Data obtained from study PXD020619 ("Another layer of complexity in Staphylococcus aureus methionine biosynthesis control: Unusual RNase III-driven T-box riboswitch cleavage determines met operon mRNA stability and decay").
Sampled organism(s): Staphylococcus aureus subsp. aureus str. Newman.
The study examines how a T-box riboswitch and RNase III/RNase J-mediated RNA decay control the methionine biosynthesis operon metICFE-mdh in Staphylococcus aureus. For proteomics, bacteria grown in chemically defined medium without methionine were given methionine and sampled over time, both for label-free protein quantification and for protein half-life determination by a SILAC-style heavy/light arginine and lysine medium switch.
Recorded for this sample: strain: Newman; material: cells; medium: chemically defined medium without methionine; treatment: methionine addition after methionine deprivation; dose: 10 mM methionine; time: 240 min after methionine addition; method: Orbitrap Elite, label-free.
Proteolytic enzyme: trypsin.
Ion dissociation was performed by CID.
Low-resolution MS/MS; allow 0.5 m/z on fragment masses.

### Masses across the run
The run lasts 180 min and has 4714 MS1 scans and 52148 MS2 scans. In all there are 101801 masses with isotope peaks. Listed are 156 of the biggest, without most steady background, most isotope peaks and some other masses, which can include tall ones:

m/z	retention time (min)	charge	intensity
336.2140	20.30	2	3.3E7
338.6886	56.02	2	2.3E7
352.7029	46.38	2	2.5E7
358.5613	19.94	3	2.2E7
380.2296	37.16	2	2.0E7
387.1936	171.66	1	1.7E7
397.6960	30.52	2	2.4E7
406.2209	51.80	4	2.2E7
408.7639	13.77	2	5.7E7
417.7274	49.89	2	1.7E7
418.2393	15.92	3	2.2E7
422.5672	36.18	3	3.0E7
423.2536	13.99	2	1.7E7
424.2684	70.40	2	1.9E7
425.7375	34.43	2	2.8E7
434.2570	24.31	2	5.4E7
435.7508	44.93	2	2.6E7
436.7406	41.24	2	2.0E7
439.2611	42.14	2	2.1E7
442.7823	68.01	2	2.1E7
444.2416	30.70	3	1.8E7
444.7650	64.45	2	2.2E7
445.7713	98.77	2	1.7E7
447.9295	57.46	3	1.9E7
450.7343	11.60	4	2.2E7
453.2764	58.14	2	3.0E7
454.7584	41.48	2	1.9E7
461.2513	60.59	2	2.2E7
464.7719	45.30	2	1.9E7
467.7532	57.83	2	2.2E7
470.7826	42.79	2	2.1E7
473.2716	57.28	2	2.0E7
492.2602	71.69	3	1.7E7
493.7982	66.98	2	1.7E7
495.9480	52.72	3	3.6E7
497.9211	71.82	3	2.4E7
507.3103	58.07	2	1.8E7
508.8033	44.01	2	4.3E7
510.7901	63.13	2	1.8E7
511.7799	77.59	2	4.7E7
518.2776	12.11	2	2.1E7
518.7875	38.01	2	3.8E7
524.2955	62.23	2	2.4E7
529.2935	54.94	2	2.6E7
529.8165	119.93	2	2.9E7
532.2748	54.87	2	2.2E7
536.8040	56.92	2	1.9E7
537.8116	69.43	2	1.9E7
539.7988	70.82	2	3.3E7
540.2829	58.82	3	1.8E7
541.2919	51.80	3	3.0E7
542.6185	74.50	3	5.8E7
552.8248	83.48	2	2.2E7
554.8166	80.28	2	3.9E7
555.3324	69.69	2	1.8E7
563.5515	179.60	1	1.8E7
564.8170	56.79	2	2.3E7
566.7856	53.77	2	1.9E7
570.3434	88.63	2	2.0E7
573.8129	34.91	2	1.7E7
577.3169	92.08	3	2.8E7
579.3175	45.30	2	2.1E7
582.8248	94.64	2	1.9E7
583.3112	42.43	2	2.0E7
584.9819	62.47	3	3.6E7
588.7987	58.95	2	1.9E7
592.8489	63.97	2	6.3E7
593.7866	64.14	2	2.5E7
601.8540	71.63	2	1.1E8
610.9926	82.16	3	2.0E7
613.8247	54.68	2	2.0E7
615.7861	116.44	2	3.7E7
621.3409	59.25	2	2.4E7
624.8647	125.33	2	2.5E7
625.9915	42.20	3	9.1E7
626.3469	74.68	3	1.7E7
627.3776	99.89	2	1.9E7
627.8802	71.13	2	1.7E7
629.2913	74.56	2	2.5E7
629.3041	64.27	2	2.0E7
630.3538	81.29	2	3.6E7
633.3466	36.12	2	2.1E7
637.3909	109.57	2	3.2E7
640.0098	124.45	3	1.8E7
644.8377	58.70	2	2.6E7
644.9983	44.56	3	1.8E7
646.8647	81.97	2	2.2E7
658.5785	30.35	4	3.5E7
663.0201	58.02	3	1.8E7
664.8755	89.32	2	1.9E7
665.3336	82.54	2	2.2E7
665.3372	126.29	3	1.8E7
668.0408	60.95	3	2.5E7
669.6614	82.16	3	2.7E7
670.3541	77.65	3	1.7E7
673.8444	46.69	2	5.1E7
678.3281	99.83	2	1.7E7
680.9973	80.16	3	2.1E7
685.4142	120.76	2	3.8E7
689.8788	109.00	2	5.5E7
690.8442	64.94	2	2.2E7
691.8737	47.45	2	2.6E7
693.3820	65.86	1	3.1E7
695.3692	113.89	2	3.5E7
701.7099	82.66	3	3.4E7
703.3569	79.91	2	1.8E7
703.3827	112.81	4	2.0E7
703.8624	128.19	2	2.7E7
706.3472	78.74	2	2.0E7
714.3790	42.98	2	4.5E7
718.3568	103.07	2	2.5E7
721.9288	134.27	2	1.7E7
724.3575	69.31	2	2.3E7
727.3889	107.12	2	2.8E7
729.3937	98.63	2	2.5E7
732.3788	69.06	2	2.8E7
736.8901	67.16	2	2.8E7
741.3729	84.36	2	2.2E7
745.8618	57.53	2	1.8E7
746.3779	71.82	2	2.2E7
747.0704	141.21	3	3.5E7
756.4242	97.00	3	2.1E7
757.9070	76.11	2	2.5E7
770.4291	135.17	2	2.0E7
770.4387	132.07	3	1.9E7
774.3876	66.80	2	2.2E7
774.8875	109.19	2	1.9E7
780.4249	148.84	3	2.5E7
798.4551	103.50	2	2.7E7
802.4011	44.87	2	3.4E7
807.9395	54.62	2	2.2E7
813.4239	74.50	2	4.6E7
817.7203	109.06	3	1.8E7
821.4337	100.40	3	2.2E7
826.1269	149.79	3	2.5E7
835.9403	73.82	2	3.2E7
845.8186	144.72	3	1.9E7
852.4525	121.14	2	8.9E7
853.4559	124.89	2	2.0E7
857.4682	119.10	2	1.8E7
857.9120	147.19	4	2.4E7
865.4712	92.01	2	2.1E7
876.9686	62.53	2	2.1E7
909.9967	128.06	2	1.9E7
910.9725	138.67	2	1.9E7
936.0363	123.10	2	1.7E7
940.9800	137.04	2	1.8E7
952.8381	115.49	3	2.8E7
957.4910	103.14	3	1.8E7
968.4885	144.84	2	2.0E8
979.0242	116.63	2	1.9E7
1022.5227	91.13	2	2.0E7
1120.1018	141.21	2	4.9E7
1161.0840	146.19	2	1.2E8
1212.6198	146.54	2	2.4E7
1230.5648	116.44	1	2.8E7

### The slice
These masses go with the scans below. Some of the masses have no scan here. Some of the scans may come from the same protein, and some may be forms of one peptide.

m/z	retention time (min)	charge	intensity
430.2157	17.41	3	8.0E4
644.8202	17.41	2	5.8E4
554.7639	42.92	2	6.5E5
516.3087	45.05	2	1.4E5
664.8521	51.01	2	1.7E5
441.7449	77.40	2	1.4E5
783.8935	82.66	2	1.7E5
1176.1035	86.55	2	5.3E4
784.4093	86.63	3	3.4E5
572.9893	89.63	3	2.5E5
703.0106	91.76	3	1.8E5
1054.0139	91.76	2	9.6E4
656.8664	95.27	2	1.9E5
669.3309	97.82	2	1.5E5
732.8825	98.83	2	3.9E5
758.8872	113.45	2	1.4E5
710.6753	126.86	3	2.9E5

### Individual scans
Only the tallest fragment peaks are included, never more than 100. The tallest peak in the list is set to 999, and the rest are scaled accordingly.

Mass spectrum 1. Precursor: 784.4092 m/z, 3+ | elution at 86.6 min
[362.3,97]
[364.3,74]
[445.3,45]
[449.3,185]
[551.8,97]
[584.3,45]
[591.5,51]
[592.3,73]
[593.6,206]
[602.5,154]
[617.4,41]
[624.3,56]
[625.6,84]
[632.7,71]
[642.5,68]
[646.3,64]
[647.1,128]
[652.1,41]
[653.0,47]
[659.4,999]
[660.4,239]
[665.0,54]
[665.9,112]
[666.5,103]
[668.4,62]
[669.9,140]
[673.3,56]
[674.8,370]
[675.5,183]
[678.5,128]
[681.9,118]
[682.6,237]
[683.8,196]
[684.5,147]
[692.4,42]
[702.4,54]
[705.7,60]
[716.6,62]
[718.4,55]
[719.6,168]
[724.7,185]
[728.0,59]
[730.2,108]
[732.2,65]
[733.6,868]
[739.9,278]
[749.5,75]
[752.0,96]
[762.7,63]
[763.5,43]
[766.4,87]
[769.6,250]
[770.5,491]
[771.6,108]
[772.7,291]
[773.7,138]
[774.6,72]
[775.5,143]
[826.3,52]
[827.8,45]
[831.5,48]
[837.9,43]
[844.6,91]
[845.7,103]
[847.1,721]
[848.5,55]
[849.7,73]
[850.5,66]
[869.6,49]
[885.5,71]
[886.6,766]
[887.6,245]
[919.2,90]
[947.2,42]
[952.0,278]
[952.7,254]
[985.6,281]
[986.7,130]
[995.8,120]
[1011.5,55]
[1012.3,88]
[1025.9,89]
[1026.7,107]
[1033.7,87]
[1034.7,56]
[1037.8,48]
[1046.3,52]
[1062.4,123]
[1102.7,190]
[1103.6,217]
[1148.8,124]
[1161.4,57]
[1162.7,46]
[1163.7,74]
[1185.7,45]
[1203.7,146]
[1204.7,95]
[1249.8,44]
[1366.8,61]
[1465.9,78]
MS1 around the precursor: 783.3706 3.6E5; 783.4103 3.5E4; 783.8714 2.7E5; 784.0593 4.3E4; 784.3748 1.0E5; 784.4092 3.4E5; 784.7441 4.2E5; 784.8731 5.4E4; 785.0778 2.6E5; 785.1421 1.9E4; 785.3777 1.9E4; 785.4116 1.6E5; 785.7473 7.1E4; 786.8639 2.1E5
What it could be:
  EVTFKDEPGVTYVVQPISTNK (very high, 99%)
From: Uncharacterized protein (NWMN_2285, A0A0H3KA90)
What each peak is: [(362.3, "y3"), (449.3, "y4"), (551.8, "b10++"), (602.5, "b11++"), (625.6, "y11++"), (659.4, "y6"), (660.4, "y6 M+1"), (674.8, "y12++ or y18+++"), (692.4, "a6"), (702.4, "b6-H2O"), (733.6, "b13++"), (752.0, "y14++"), (770.5, "y7-NH3"), (771.6, "y7-NH3 M+1"), (831.5, "b7-H2O"), (847.1, "b15++"), (886.6, "y8"), (887.6, "y8 M+1"), (952.0, "b17++"), (985.6, "y9"), (986.7, "y9 M+1"), (995.8, "b18++"), (1046.3, "b19++"), (1062.4, "y19++"), (1102.7, "b10 or y20-H2O++"), (1148.8, "y10"), (1203.7, "b11"), (1204.7, "b11 M+1"), (1249.8, "y11"), (1366.8, "b12"), (1465.9, "b13")]

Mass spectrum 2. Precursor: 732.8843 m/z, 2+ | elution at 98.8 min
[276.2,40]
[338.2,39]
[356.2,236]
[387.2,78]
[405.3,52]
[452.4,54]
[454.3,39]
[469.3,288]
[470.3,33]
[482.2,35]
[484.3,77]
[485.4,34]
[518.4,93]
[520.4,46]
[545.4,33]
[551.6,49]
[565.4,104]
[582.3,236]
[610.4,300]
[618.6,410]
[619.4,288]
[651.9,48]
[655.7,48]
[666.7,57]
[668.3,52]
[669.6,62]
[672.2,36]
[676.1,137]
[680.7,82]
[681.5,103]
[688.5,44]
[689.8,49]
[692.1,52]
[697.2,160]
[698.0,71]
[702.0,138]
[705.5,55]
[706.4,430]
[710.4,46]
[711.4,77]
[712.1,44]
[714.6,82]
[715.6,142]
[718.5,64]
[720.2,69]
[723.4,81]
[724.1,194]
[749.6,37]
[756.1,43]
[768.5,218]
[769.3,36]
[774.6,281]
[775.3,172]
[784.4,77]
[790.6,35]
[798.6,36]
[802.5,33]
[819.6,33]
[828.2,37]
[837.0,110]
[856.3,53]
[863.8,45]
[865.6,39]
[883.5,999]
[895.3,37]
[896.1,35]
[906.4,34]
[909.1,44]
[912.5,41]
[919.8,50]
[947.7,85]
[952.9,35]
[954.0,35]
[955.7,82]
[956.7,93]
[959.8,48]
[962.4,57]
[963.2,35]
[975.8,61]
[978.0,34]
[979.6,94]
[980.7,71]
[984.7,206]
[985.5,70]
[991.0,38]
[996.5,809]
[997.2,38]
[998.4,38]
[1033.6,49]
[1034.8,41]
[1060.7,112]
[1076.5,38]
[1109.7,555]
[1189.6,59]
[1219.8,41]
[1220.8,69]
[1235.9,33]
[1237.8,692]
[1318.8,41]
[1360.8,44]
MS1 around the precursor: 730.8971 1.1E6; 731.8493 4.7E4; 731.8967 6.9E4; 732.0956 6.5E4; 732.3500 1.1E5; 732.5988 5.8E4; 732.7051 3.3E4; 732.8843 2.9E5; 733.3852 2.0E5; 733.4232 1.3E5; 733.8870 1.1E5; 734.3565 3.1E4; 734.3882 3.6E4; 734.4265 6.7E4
What it could be:
  NIQLIDSYLEEK (very high, 99%)
From: Uncharacterized protein (NWMN_2285, A0A0H3KA90)
What each peak is: [(276.2, "y2"), (338.2, "b3-H2O"), (356.2, "b3"), (387.2, "y3-H2O"), (405.3, "y3"), (452.4, "b4-NH3"), (469.3, "b4"), (470.3, "b4 M+1"), (518.4, "y4"), (565.4, "b5-NH3"), (582.3, "b5"), (610.4, "y10-H2O++"), (676.1, "y11++"), (681.5, "y5"), (697.2, "b6"), (698.0, "b6 M+1"), (724.1, "p-H2O++"), (768.5, "y6"), (769.3, "y6 M+1"), (784.4, "b7"), (865.6, "y7-H2O"), (883.5, "y7"), (947.7, "b8"), (979.6, "y8-NH3"), (980.7, "y8-NH3 M+1"), (996.5, "y8"), (1060.7, "b9"), (1109.7, "y9"), (1189.6, "b10"), (1219.8, "y10-H2O"), (1220.8, "y10-NH3"), (1237.8, "y10"), (1318.8, "b11")]

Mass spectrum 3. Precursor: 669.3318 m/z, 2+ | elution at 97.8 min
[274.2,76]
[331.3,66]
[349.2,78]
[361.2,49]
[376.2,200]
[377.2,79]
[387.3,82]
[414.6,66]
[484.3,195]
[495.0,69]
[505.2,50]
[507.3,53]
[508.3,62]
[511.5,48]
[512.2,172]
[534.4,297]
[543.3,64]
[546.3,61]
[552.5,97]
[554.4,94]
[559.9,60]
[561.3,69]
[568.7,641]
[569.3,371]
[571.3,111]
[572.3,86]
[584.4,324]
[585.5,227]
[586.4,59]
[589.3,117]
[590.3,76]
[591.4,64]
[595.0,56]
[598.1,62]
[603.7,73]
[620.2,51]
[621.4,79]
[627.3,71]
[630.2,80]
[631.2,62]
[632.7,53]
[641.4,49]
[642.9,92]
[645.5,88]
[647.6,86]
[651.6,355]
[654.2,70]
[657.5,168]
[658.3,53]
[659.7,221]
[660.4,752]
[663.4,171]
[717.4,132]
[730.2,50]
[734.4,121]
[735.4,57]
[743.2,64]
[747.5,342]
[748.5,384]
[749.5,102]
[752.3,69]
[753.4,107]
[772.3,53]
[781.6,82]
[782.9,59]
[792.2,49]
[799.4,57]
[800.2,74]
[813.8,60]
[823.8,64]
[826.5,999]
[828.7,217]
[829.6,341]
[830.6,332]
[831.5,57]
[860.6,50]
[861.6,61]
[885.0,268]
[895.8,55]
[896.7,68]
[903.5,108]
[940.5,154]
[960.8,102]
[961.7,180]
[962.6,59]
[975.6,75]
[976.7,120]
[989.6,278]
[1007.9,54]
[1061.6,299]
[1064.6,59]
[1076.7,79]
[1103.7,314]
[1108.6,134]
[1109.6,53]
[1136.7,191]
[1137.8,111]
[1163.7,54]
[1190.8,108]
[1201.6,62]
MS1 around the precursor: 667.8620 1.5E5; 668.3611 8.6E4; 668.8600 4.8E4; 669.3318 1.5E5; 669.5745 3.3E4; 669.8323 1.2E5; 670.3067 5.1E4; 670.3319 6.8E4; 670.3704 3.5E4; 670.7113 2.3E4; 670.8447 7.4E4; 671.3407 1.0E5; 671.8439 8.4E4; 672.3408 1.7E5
What it could be:
  FSNYYEFLVR (very high, 99%)
From: Uncharacterized protein (NWMN_2386, A0A0H3KIS6)
What each peak is: [(274.2, "y2"), (331.3, "b3-H2O"), (349.2, "b3"), (387.3, "y3"), (484.3, "a4"), (512.2, "b4"), (534.4, "y4"), (552.5, "y8++"), (660.4, "p-H2O++"), (663.4, "y5"), (826.5, "y6"), (989.6, "y7"), (1064.6, "b8"), (1103.7, "y8"), (1163.7, "b9"), (1190.8, "y9")]

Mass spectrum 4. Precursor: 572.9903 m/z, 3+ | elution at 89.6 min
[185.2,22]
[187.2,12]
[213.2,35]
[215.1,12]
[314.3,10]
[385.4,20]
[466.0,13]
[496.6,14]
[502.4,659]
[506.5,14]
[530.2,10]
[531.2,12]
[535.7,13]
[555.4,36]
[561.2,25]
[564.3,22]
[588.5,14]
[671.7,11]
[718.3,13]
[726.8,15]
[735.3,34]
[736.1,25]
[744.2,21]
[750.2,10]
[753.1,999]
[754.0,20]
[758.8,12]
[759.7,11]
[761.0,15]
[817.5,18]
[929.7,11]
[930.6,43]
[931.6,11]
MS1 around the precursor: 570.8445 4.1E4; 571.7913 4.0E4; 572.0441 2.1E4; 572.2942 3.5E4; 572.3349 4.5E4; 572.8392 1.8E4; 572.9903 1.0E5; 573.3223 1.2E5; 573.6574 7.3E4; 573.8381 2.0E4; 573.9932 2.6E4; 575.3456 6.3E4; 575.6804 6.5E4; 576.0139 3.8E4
What it could be:
  VLPIKNDSDFGLLTGK (moderate, 75%)
From: Uncharacterized protein (NWMN_2386, A0A0H3KIS6), if the peptide is right
What each peak is: [(185.2, "a2"), (213.2, "b2"), (502.4, "y14+++"), (735.3, "y7"), (753.1, "y14++")]

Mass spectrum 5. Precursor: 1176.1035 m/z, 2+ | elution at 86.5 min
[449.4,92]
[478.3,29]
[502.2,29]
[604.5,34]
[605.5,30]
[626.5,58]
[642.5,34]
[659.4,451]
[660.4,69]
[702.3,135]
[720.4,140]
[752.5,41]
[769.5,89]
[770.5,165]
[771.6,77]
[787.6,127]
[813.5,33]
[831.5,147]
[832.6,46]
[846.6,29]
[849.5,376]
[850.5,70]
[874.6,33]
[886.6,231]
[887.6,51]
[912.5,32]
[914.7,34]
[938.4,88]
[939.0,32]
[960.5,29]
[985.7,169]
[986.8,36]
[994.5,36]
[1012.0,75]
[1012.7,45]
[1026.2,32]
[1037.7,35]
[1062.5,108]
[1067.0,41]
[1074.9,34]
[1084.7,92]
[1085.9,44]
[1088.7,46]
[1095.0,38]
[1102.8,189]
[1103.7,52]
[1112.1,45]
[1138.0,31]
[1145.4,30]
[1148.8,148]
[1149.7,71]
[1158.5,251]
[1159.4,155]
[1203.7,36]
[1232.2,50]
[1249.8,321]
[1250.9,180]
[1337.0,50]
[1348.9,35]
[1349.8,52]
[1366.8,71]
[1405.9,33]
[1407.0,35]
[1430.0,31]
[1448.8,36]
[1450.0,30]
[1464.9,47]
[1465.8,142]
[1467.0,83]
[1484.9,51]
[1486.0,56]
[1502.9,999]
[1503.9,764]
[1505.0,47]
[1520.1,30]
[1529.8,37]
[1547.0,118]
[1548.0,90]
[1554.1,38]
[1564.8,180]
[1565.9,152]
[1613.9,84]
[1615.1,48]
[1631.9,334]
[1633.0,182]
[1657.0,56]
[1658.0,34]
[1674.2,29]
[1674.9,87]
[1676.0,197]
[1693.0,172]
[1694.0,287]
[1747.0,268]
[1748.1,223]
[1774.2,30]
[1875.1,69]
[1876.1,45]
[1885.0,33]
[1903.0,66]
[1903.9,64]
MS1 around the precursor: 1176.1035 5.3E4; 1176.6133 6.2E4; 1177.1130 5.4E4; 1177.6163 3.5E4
Same neutral mass as scan 1, at another charge and at about the same time. The peaks in common include that scan's b12, b13, y4, y6, y8, y9, y10 and y11.
What it could be:
  EVTFKDEPGVTYVVQPISTNK (high, 90%)
From: Uncharacterized protein (NWMN_2285, A0A0H3KA90)
What each peak is: [(449.4, "y4"), (642.5, "y6-NH3"), (659.4, "y6"), (660.4, "y6 M+1"), (702.3, "b6-H2O"), (720.4, "b6"), (769.5, "y7-H2O"), (770.5, "y7-NH3"), (771.6, "y7-NH3 M+1"), (787.6, "y7"), (831.5, "b7-H2O"), (849.5, "b7"), (850.5, "b7 M+1"), (886.6, "y8"), (887.6, "y8 M+1"), (938.4, "y17++"), (985.7, "y9"), (986.8, "y9 M+1"), (1084.7, "b10-H2O"), (1102.8, "y20-H2O++ or b10"), (1148.8, "y10"), (1149.7, "y10 M+1"), (1203.7, "b11"), (1249.8, "y11"), (1250.9, "y11 M+1"), (1348.9, "y12"), (1366.8, "b12"), (1405.9, "y13"), (1407.0, "y13 M+1"), (1448.8, "b13-NH3"), (1465.8, "b13"), (1467.0, "b13 M+1"), (1484.9, "y14-H2O"), (1486.0, "y14-NH3"), (1502.9, "y14"), (1503.9, "y14 M+1"), (1547.0, "b14-H2O"), (1548.0, "b14-H2O M+1"), (1564.8, "b14"), (1565.9, "b14 M+1"), (1613.9, "y15-H2O"), (1631.9, "y15"), (1633.0, "y15 M+1"), (1674.9, "b15-H2O"), (1676.0, "b15-NH3"), (1693.0, "b15"), (1747.0, "y16"), (1748.1, "y16 M+1"), (1885.0, "b17-H2O"), (1903.0, "b17"), (1903.9, "b17 M+1")]

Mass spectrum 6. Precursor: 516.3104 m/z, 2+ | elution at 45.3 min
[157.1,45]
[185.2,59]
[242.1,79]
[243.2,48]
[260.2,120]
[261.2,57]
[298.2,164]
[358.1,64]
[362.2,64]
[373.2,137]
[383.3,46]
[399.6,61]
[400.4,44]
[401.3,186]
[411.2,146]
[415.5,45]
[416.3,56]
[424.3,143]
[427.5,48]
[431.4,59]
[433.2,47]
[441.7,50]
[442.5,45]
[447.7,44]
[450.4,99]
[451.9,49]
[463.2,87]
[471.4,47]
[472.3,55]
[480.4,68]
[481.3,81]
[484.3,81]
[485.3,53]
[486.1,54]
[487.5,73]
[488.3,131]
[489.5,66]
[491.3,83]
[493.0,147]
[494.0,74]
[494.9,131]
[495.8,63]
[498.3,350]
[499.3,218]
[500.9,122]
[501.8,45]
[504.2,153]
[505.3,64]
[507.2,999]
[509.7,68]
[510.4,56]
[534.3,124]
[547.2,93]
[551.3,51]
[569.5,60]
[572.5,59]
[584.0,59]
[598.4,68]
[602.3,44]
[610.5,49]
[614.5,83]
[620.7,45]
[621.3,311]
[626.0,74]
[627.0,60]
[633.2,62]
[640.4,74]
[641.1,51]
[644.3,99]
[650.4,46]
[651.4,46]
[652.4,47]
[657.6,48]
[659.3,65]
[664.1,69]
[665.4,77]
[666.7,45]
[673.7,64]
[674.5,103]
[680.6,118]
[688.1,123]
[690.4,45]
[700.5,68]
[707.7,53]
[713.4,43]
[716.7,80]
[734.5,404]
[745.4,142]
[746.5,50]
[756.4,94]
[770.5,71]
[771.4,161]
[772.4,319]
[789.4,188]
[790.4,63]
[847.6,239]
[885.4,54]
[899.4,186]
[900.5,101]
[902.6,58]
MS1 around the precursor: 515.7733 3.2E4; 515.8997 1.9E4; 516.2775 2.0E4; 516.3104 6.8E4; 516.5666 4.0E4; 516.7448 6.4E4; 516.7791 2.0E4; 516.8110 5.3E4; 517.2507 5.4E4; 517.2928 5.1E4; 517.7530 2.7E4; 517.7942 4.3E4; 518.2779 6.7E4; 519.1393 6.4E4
What it could be:
  ALIISATGTGK (high, 95%)
From: Uncharacterized protein (NWMN_2386, A0A0H3KIS6)
What each peak is: [(157.1, "a2"), (185.2, "b2"), (298.2, "b3"), (362.2, "y4"), (383.3, "a4"), (411.2, "b4"), (424.3, "y9++"), (463.2, "y5"), (480.4, "b5-H2O"), (498.3, "b5"), (507.2, "p-H2O++"), (534.3, "y6"), (551.3, "b6-H2O"), (569.5, "b6"), (621.3, "y7"), (652.4, "b7-H2O"), (734.5, "y8"), (847.6, "y9"), (885.4, "b10")]

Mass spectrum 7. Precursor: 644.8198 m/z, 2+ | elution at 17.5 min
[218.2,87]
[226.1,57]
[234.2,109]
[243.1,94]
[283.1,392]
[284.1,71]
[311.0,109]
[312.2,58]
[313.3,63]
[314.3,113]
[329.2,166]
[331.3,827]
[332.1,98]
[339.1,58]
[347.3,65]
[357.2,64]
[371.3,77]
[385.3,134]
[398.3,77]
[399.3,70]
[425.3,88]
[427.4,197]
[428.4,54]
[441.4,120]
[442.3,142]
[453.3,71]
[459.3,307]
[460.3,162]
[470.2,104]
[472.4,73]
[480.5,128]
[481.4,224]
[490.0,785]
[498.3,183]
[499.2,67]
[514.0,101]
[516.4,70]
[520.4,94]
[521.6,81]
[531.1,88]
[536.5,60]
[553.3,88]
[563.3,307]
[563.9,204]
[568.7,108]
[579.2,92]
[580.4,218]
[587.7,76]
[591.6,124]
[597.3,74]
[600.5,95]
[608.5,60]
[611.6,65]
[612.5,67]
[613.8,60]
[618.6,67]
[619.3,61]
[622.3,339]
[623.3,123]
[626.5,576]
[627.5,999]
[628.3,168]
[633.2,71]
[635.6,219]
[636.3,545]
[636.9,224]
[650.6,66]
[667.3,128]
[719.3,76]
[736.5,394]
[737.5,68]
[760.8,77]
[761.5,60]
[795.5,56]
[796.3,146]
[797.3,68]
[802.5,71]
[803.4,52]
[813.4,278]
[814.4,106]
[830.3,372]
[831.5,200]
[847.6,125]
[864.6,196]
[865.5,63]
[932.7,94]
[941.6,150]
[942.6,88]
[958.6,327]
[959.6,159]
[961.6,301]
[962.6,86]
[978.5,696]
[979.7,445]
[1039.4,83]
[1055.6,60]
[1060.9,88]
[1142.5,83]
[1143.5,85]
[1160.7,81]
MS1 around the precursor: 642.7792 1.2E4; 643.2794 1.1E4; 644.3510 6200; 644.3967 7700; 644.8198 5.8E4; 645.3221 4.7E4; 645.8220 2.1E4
What it could be:
  YFNQNYKPSK (very high, 99%)
From: Uncharacterized protein (NWMN_2285, A0A0H3KA90)
What each peak is: [(234.2, "y2"), (283.1, "a2"), (313.3, "y3-H2O"), (331.3, "y3"), (425.3, "b3"), (441.4, "y4-H2O"), (459.3, "y4"), (490.0, "y8++"), (553.3, "b4"), (563.3, "y9++"), (622.3, "y5"), (623.3, "y5 M+1"), (667.3, "b5"), (736.5, "y6"), (737.5, "y6 M+1"), (802.5, "a6"), (813.4, "b6-NH3"), (814.4, "b6-NH3 M+1"), (830.3, "b6"), (831.5, "b6 M+1"), (864.6, "y7"), (865.5, "y7 M+1"), (958.6, "b7"), (959.6, "b7 M+1"), (961.6, "y8-NH3"), (962.6, "y8-NH3 M+1"), (978.5, "y8"), (979.7, "y8 M+1"), (1055.6, "b8"), (1142.5, "b9")]

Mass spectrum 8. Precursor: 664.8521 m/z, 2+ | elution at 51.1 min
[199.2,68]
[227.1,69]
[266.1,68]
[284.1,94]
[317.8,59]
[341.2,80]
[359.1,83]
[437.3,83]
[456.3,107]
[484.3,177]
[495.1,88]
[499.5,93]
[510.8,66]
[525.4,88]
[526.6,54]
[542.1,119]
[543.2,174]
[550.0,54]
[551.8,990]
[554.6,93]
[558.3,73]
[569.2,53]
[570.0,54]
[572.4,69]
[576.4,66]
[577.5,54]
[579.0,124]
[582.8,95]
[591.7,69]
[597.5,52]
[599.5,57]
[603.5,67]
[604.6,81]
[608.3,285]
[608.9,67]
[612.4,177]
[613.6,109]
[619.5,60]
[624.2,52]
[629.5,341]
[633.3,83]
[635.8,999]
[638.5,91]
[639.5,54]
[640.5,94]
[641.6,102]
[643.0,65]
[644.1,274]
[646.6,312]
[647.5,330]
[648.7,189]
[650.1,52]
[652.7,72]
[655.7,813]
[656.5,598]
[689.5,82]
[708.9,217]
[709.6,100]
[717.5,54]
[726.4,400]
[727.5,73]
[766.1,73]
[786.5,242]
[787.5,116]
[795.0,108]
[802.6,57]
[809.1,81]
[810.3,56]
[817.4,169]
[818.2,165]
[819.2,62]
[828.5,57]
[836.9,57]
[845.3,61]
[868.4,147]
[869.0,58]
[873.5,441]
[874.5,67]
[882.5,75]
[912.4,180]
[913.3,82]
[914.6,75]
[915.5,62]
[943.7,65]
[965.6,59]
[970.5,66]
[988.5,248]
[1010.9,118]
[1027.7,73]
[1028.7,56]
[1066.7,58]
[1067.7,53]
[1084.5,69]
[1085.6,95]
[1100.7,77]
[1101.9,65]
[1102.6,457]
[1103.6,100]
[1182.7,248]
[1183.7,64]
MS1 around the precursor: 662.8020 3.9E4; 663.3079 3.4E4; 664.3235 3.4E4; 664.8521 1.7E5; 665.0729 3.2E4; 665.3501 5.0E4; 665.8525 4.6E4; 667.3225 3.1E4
What it could be:
  LLNDFNQSLHK (very high, 99%)
From: Uncharacterized protein (NWMN_2386, A0A0H3KIS6)
What each peak is: [(199.2, "a2"), (266.1, "y2-H2O"), (284.1, "y2"), (341.2, "b3"), (437.3, "y7++"), (456.3, "b4"), (484.3, "y4"), (551.8, "y9++"), (603.5, "b5"), (608.3, "y10++"), (612.4, "y5"), (655.7, "p-H2O++"), (689.5, "a6"), (717.5, "b6"), (726.4, "y6"), (727.5, "y6 M+1"), (828.5, "b7-NH3"), (873.5, "y7"), (874.5, "y7 M+1"), (970.5, "y8-H2O"), (988.5, "y8"), (1084.5, "y9-H2O"), (1102.6, "y9"), (1103.6, "y9 M+1"), (1182.7, "b10"), (1183.7, "b10 M+1")]

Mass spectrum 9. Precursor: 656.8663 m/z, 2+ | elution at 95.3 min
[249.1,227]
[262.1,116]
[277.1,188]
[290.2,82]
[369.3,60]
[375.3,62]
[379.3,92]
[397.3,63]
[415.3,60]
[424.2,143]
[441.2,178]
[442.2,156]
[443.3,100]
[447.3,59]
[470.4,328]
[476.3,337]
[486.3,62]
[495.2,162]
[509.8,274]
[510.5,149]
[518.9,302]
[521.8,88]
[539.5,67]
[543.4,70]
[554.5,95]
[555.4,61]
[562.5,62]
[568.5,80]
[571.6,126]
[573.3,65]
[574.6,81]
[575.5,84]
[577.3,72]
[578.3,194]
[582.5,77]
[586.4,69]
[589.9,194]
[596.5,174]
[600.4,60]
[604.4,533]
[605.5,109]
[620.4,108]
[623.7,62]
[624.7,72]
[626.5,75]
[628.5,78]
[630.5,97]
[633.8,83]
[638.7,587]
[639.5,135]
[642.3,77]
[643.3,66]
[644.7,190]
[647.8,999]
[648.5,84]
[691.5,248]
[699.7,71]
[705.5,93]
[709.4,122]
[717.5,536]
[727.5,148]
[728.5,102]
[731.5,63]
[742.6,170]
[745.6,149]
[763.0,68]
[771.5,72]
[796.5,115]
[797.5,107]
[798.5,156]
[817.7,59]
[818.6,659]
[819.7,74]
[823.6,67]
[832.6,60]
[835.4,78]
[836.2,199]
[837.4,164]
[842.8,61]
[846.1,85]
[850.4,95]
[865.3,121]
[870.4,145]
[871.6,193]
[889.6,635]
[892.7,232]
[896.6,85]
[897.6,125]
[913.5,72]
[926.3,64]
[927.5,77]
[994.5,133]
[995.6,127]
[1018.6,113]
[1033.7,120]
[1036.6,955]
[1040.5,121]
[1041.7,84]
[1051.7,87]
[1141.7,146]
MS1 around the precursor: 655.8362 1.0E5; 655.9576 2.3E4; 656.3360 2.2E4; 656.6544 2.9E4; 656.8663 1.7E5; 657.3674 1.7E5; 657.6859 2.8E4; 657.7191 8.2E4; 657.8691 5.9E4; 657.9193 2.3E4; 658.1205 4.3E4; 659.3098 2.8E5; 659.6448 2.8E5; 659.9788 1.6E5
What it could be:
  YLFATIQTLSR (very high, 99%)
From: Uncharacterized protein (NWMN_2386, A0A0H3KIS6)
What each peak is: [(249.1, "a2"), (262.1, "y2"), (277.1, "b2"), (375.3, "y3"), (424.2, "b3"), (476.3, "y4"), (495.2, "b4"), (518.9, "y9++"), (575.5, "y10++"), (578.3, "b5-H2O"), (586.4, "y5-H2O"), (596.5, "b5"), (604.4, "y5"), (605.5, "y5 M+1"), (647.8, "p-H2O++"), (691.5, "b6-H2O"), (709.4, "b6"), (717.5, "y6"), (818.6, "y7"), (819.7, "y7 M+1"), (871.6, "y8-H2O"), (889.6, "y8"), (1018.6, "y9-H2O"), (1033.7, "b9-H2O"), (1036.6, "y9"), (1051.7, "b9")]

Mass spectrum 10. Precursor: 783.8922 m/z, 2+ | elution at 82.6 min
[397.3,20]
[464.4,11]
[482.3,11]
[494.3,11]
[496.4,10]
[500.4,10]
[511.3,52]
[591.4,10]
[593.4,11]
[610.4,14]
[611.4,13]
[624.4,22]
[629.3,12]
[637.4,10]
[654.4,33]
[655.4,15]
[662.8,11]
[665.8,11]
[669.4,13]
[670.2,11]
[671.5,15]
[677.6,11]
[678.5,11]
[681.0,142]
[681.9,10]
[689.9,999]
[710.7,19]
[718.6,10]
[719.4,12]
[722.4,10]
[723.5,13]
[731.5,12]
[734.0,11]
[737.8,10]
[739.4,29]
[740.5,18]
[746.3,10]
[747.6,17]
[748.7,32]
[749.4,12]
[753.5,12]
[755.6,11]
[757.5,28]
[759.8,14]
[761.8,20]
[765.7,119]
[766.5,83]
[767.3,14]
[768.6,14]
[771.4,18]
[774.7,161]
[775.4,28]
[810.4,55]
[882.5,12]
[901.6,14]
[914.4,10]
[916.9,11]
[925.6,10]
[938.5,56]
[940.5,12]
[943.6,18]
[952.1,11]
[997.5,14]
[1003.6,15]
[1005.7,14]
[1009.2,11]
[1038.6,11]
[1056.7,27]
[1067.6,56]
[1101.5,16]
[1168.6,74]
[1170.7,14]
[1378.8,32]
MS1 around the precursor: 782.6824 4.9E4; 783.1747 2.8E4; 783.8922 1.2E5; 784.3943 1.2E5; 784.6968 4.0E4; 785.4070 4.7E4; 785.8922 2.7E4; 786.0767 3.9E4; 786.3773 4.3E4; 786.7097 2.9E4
What it could be:
  STPLTEQWINSYK (very high, 99%)
From: Uncharacterized protein (NWMN_2386, A0A0H3KIS6)
What each peak is: [(511.3, "y4"), (624.4, "y5"), (681.0, "y11-H2O++"), (689.9, "y11++"), (739.4, "b7-H2O"), (740.5, "b7-H2O M+1"), (757.5, "b7"), (774.7, "p-H2O++"), (810.4, "y6"), (938.5, "y7"), (1056.7, "b9"), (1067.6, "y8"), (1168.6, "y9"), (1378.8, "y11")]

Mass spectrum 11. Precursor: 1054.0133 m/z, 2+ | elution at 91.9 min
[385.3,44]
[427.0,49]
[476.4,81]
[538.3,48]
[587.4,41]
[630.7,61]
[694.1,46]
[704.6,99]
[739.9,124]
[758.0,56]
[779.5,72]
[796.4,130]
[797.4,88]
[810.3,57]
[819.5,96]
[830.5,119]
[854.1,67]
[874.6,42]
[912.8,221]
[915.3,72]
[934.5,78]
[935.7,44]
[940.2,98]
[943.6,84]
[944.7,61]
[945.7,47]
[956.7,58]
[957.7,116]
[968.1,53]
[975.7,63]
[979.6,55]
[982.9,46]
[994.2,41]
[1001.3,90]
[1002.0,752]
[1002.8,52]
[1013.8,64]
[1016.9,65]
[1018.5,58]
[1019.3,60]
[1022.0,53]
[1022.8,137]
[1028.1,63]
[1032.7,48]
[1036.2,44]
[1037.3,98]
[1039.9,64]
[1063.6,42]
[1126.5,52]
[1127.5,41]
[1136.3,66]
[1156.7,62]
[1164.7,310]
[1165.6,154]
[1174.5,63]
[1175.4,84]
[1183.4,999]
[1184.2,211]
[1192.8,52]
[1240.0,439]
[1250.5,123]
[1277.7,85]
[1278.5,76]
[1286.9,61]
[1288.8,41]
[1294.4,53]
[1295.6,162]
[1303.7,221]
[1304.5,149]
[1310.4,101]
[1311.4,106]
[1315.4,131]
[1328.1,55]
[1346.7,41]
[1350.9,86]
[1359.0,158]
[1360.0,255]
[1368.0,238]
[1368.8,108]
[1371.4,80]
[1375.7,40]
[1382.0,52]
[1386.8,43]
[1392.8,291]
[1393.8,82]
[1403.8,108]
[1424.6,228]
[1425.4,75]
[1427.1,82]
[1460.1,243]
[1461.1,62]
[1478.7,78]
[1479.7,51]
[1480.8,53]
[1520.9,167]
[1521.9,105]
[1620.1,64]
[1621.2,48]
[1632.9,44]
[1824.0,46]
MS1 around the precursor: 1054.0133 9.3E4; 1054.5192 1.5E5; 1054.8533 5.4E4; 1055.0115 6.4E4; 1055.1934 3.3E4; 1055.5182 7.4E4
What it could be:
  MLNEVKDITEDDIDTSLR (very high, 99%)
From: Uncharacterized protein (NWMN_2386, A0A0H3KIS6)
What each peak is: [(476.4, "y4"), (587.4, "b5"), (704.6, "y6"), (819.5, "y7"), (830.5, "b7"), (934.5, "y8"), (935.7, "y8 M+1"), (943.6, "b8"), (944.7, "b8 M+1"), (1063.6, "y9"), (1156.7, "b10-NH3"), (1164.7, "y10"), (1165.6, "y10 M+1"), (1277.7, "y11"), (1278.5, "y11 M+1"), (1288.8, "b11"), (1386.8, "b12-NH3"), (1392.8, "y12"), (1393.8, "y12 M+1"), (1403.8, "b12"), (1520.9, "y13"), (1521.9, "y13 M+1"), (1620.1, "y14"), (1621.2, "y14 M+1")]

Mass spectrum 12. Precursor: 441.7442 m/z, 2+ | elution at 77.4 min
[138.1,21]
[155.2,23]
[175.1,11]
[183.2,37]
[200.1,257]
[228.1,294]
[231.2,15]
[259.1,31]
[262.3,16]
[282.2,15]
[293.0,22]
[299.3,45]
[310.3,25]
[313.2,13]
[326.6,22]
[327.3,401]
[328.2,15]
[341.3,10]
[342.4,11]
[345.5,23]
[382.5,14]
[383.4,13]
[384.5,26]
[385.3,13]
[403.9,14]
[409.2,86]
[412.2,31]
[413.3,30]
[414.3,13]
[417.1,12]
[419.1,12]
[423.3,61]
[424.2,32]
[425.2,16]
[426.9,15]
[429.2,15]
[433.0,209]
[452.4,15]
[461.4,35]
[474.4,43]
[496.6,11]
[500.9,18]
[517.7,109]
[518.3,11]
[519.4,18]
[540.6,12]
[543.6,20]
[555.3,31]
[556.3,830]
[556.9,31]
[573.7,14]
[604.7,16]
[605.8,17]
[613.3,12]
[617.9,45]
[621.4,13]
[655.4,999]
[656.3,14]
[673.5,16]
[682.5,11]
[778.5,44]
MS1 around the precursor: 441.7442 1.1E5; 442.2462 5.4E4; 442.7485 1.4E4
What it could be:
  NLVFFSR (very high, 99%)
From: Uncharacterized protein (NWMN_2386, A0A0H3KIS6)
What each peak is: [(200.1, "a2"), (228.1, "b2"), (299.3, "a3"), (310.3, "b3-NH3"), (327.3, "b3"), (409.2, "y3"), (433.0, "p-H2O++"), (474.4, "b4"), (556.3, "y4"), (655.4, "y5"), (656.3, "y5 M+1")]

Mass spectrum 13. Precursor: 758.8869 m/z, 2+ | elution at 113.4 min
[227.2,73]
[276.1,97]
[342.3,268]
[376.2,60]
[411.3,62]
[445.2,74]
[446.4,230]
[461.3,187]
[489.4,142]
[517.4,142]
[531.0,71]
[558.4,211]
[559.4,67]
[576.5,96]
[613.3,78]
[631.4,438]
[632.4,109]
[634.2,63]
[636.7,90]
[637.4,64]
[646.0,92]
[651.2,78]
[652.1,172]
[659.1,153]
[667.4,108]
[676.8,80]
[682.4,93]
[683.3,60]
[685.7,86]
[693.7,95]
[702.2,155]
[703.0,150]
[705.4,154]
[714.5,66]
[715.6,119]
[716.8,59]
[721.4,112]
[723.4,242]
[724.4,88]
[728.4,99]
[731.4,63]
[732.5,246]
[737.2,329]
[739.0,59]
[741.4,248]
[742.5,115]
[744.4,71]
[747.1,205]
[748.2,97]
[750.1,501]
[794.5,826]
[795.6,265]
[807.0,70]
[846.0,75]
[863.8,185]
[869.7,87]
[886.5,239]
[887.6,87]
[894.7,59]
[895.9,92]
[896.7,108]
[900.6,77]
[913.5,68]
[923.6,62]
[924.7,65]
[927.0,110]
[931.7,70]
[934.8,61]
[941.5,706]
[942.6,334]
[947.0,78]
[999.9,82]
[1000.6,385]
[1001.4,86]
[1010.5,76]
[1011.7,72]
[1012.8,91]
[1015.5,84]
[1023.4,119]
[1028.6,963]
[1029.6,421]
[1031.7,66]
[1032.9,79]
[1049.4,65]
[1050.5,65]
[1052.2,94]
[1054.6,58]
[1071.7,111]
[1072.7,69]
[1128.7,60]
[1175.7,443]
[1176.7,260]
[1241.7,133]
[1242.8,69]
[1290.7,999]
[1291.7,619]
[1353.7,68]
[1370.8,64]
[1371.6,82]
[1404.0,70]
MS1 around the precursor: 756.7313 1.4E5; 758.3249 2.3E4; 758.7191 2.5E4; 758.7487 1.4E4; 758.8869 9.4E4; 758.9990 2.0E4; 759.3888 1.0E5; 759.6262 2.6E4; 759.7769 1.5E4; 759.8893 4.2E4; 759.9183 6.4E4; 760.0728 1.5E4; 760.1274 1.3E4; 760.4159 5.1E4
What it could be:
  ILDFSFYNAGIEK (very high, 99%)
From: Uncharacterized protein (NWMN_2386, A0A0H3KIS6)
What each peak is: [(227.2, "b2"), (276.1, "y2"), (342.3, "b3"), (446.4, "y4"), (461.3, "a4"), (489.4, "b4"), (517.4, "y5"), (558.4, "b5-H2O"), (576.5, "b5"), (631.4, "y6"), (632.4, "y6 M+1"), (646.0, "y11++"), (705.4, "b6-H2O"), (723.4, "b6"), (724.4, "b6 M+1"), (750.1, "p-H2O++"), (794.5, "y7"), (795.6, "y7 M+1"), (886.5, "b7"), (887.6, "b7 M+1"), (923.6, "y8-H2O"), (941.5, "y8"), (942.6, "y8 M+1"), (1000.6, "b8"), (1001.4, "b8 M+1"), (1028.6, "y9"), (1029.6, "y9 M+1"), (1054.6, "b9-NH3"), (1071.7, "b9"), (1072.7, "b9 M+1"), (1128.7, "b10"), (1175.7, "y10"), (1176.7, "y10 M+1"), (1241.7, "b11"), (1242.8, "b11 M+1"), (1290.7, "y11"), (1291.7, "y11 M+1"), (1353.7, "b12-NH3"), (1370.8, "b12")]

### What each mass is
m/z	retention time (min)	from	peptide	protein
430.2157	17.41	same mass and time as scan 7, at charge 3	YFNQNYKPSK	Uncharacterized protein (A0A0H3KA90)
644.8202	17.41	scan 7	YFNQNYKPSK	Uncharacterized protein (A0A0H3KA90)
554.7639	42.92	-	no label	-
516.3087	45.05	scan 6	ALIISATGTGK	Uncharacterized protein (A0A0H3KIS6)
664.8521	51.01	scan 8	LLNDFNQSLHK	Uncharacterized protein (A0A0H3KIS6)
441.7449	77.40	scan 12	NLVFFSR	Uncharacterized protein (A0A0H3KIS6)
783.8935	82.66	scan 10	STPLTEQWINSYK	Uncharacterized protein (A0A0H3KIS6)
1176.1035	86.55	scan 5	EVTFKDEPGVTYVVQPISTNK	Uncharacterized protein (A0A0H3KA90)
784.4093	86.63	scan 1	EVTFKDEPGVTYVVQPISTNK	Uncharacterized protein (A0A0H3KA90)
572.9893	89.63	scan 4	VLPIKNDSDFGLLTGK (uncertain)	Uncharacterized protein (A0A0H3KIS6), if the peptide is right
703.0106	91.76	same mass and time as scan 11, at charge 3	MLNEVKDITEDDIDTSLR	Uncharacterized protein (A0A0H3KIS6)
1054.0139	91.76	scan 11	MLNEVKDITEDDIDTSLR	Uncharacterized protein (A0A0H3KIS6)
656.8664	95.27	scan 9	YLFATIQTLSR	Uncharacterized protein (A0A0H3KIS6)
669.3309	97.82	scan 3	FSNYYEFLVR	Uncharacterized protein (A0A0H3KIS6)
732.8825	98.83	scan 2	NIQLIDSYLEEK	Uncharacterized protein (A0A0H3KA90)
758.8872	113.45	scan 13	ILDFSFYNAGIEK	Uncharacterized protein (A0A0H3KIS6)
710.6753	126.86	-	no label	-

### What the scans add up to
- Scans 1, 2, 5 and 7: 3 peptides of Uncharacterized protein (NWMN_2285, A0A0H3KA90). These scans cover residues 36-47, 70-90 and 112-121 of its 121 residues.
- Scans 3, 6, 8, 9, 10, 11, 12 and 13: 8 peptides of Uncharacterized protein (NWMN_2386, A0A0H3KIS6). These scans cover residues 4-14, 178-190, 245-255, 314-324, 658-667, 682-688 and 719-749 of its 953 residues. Scan 4 may belong here too.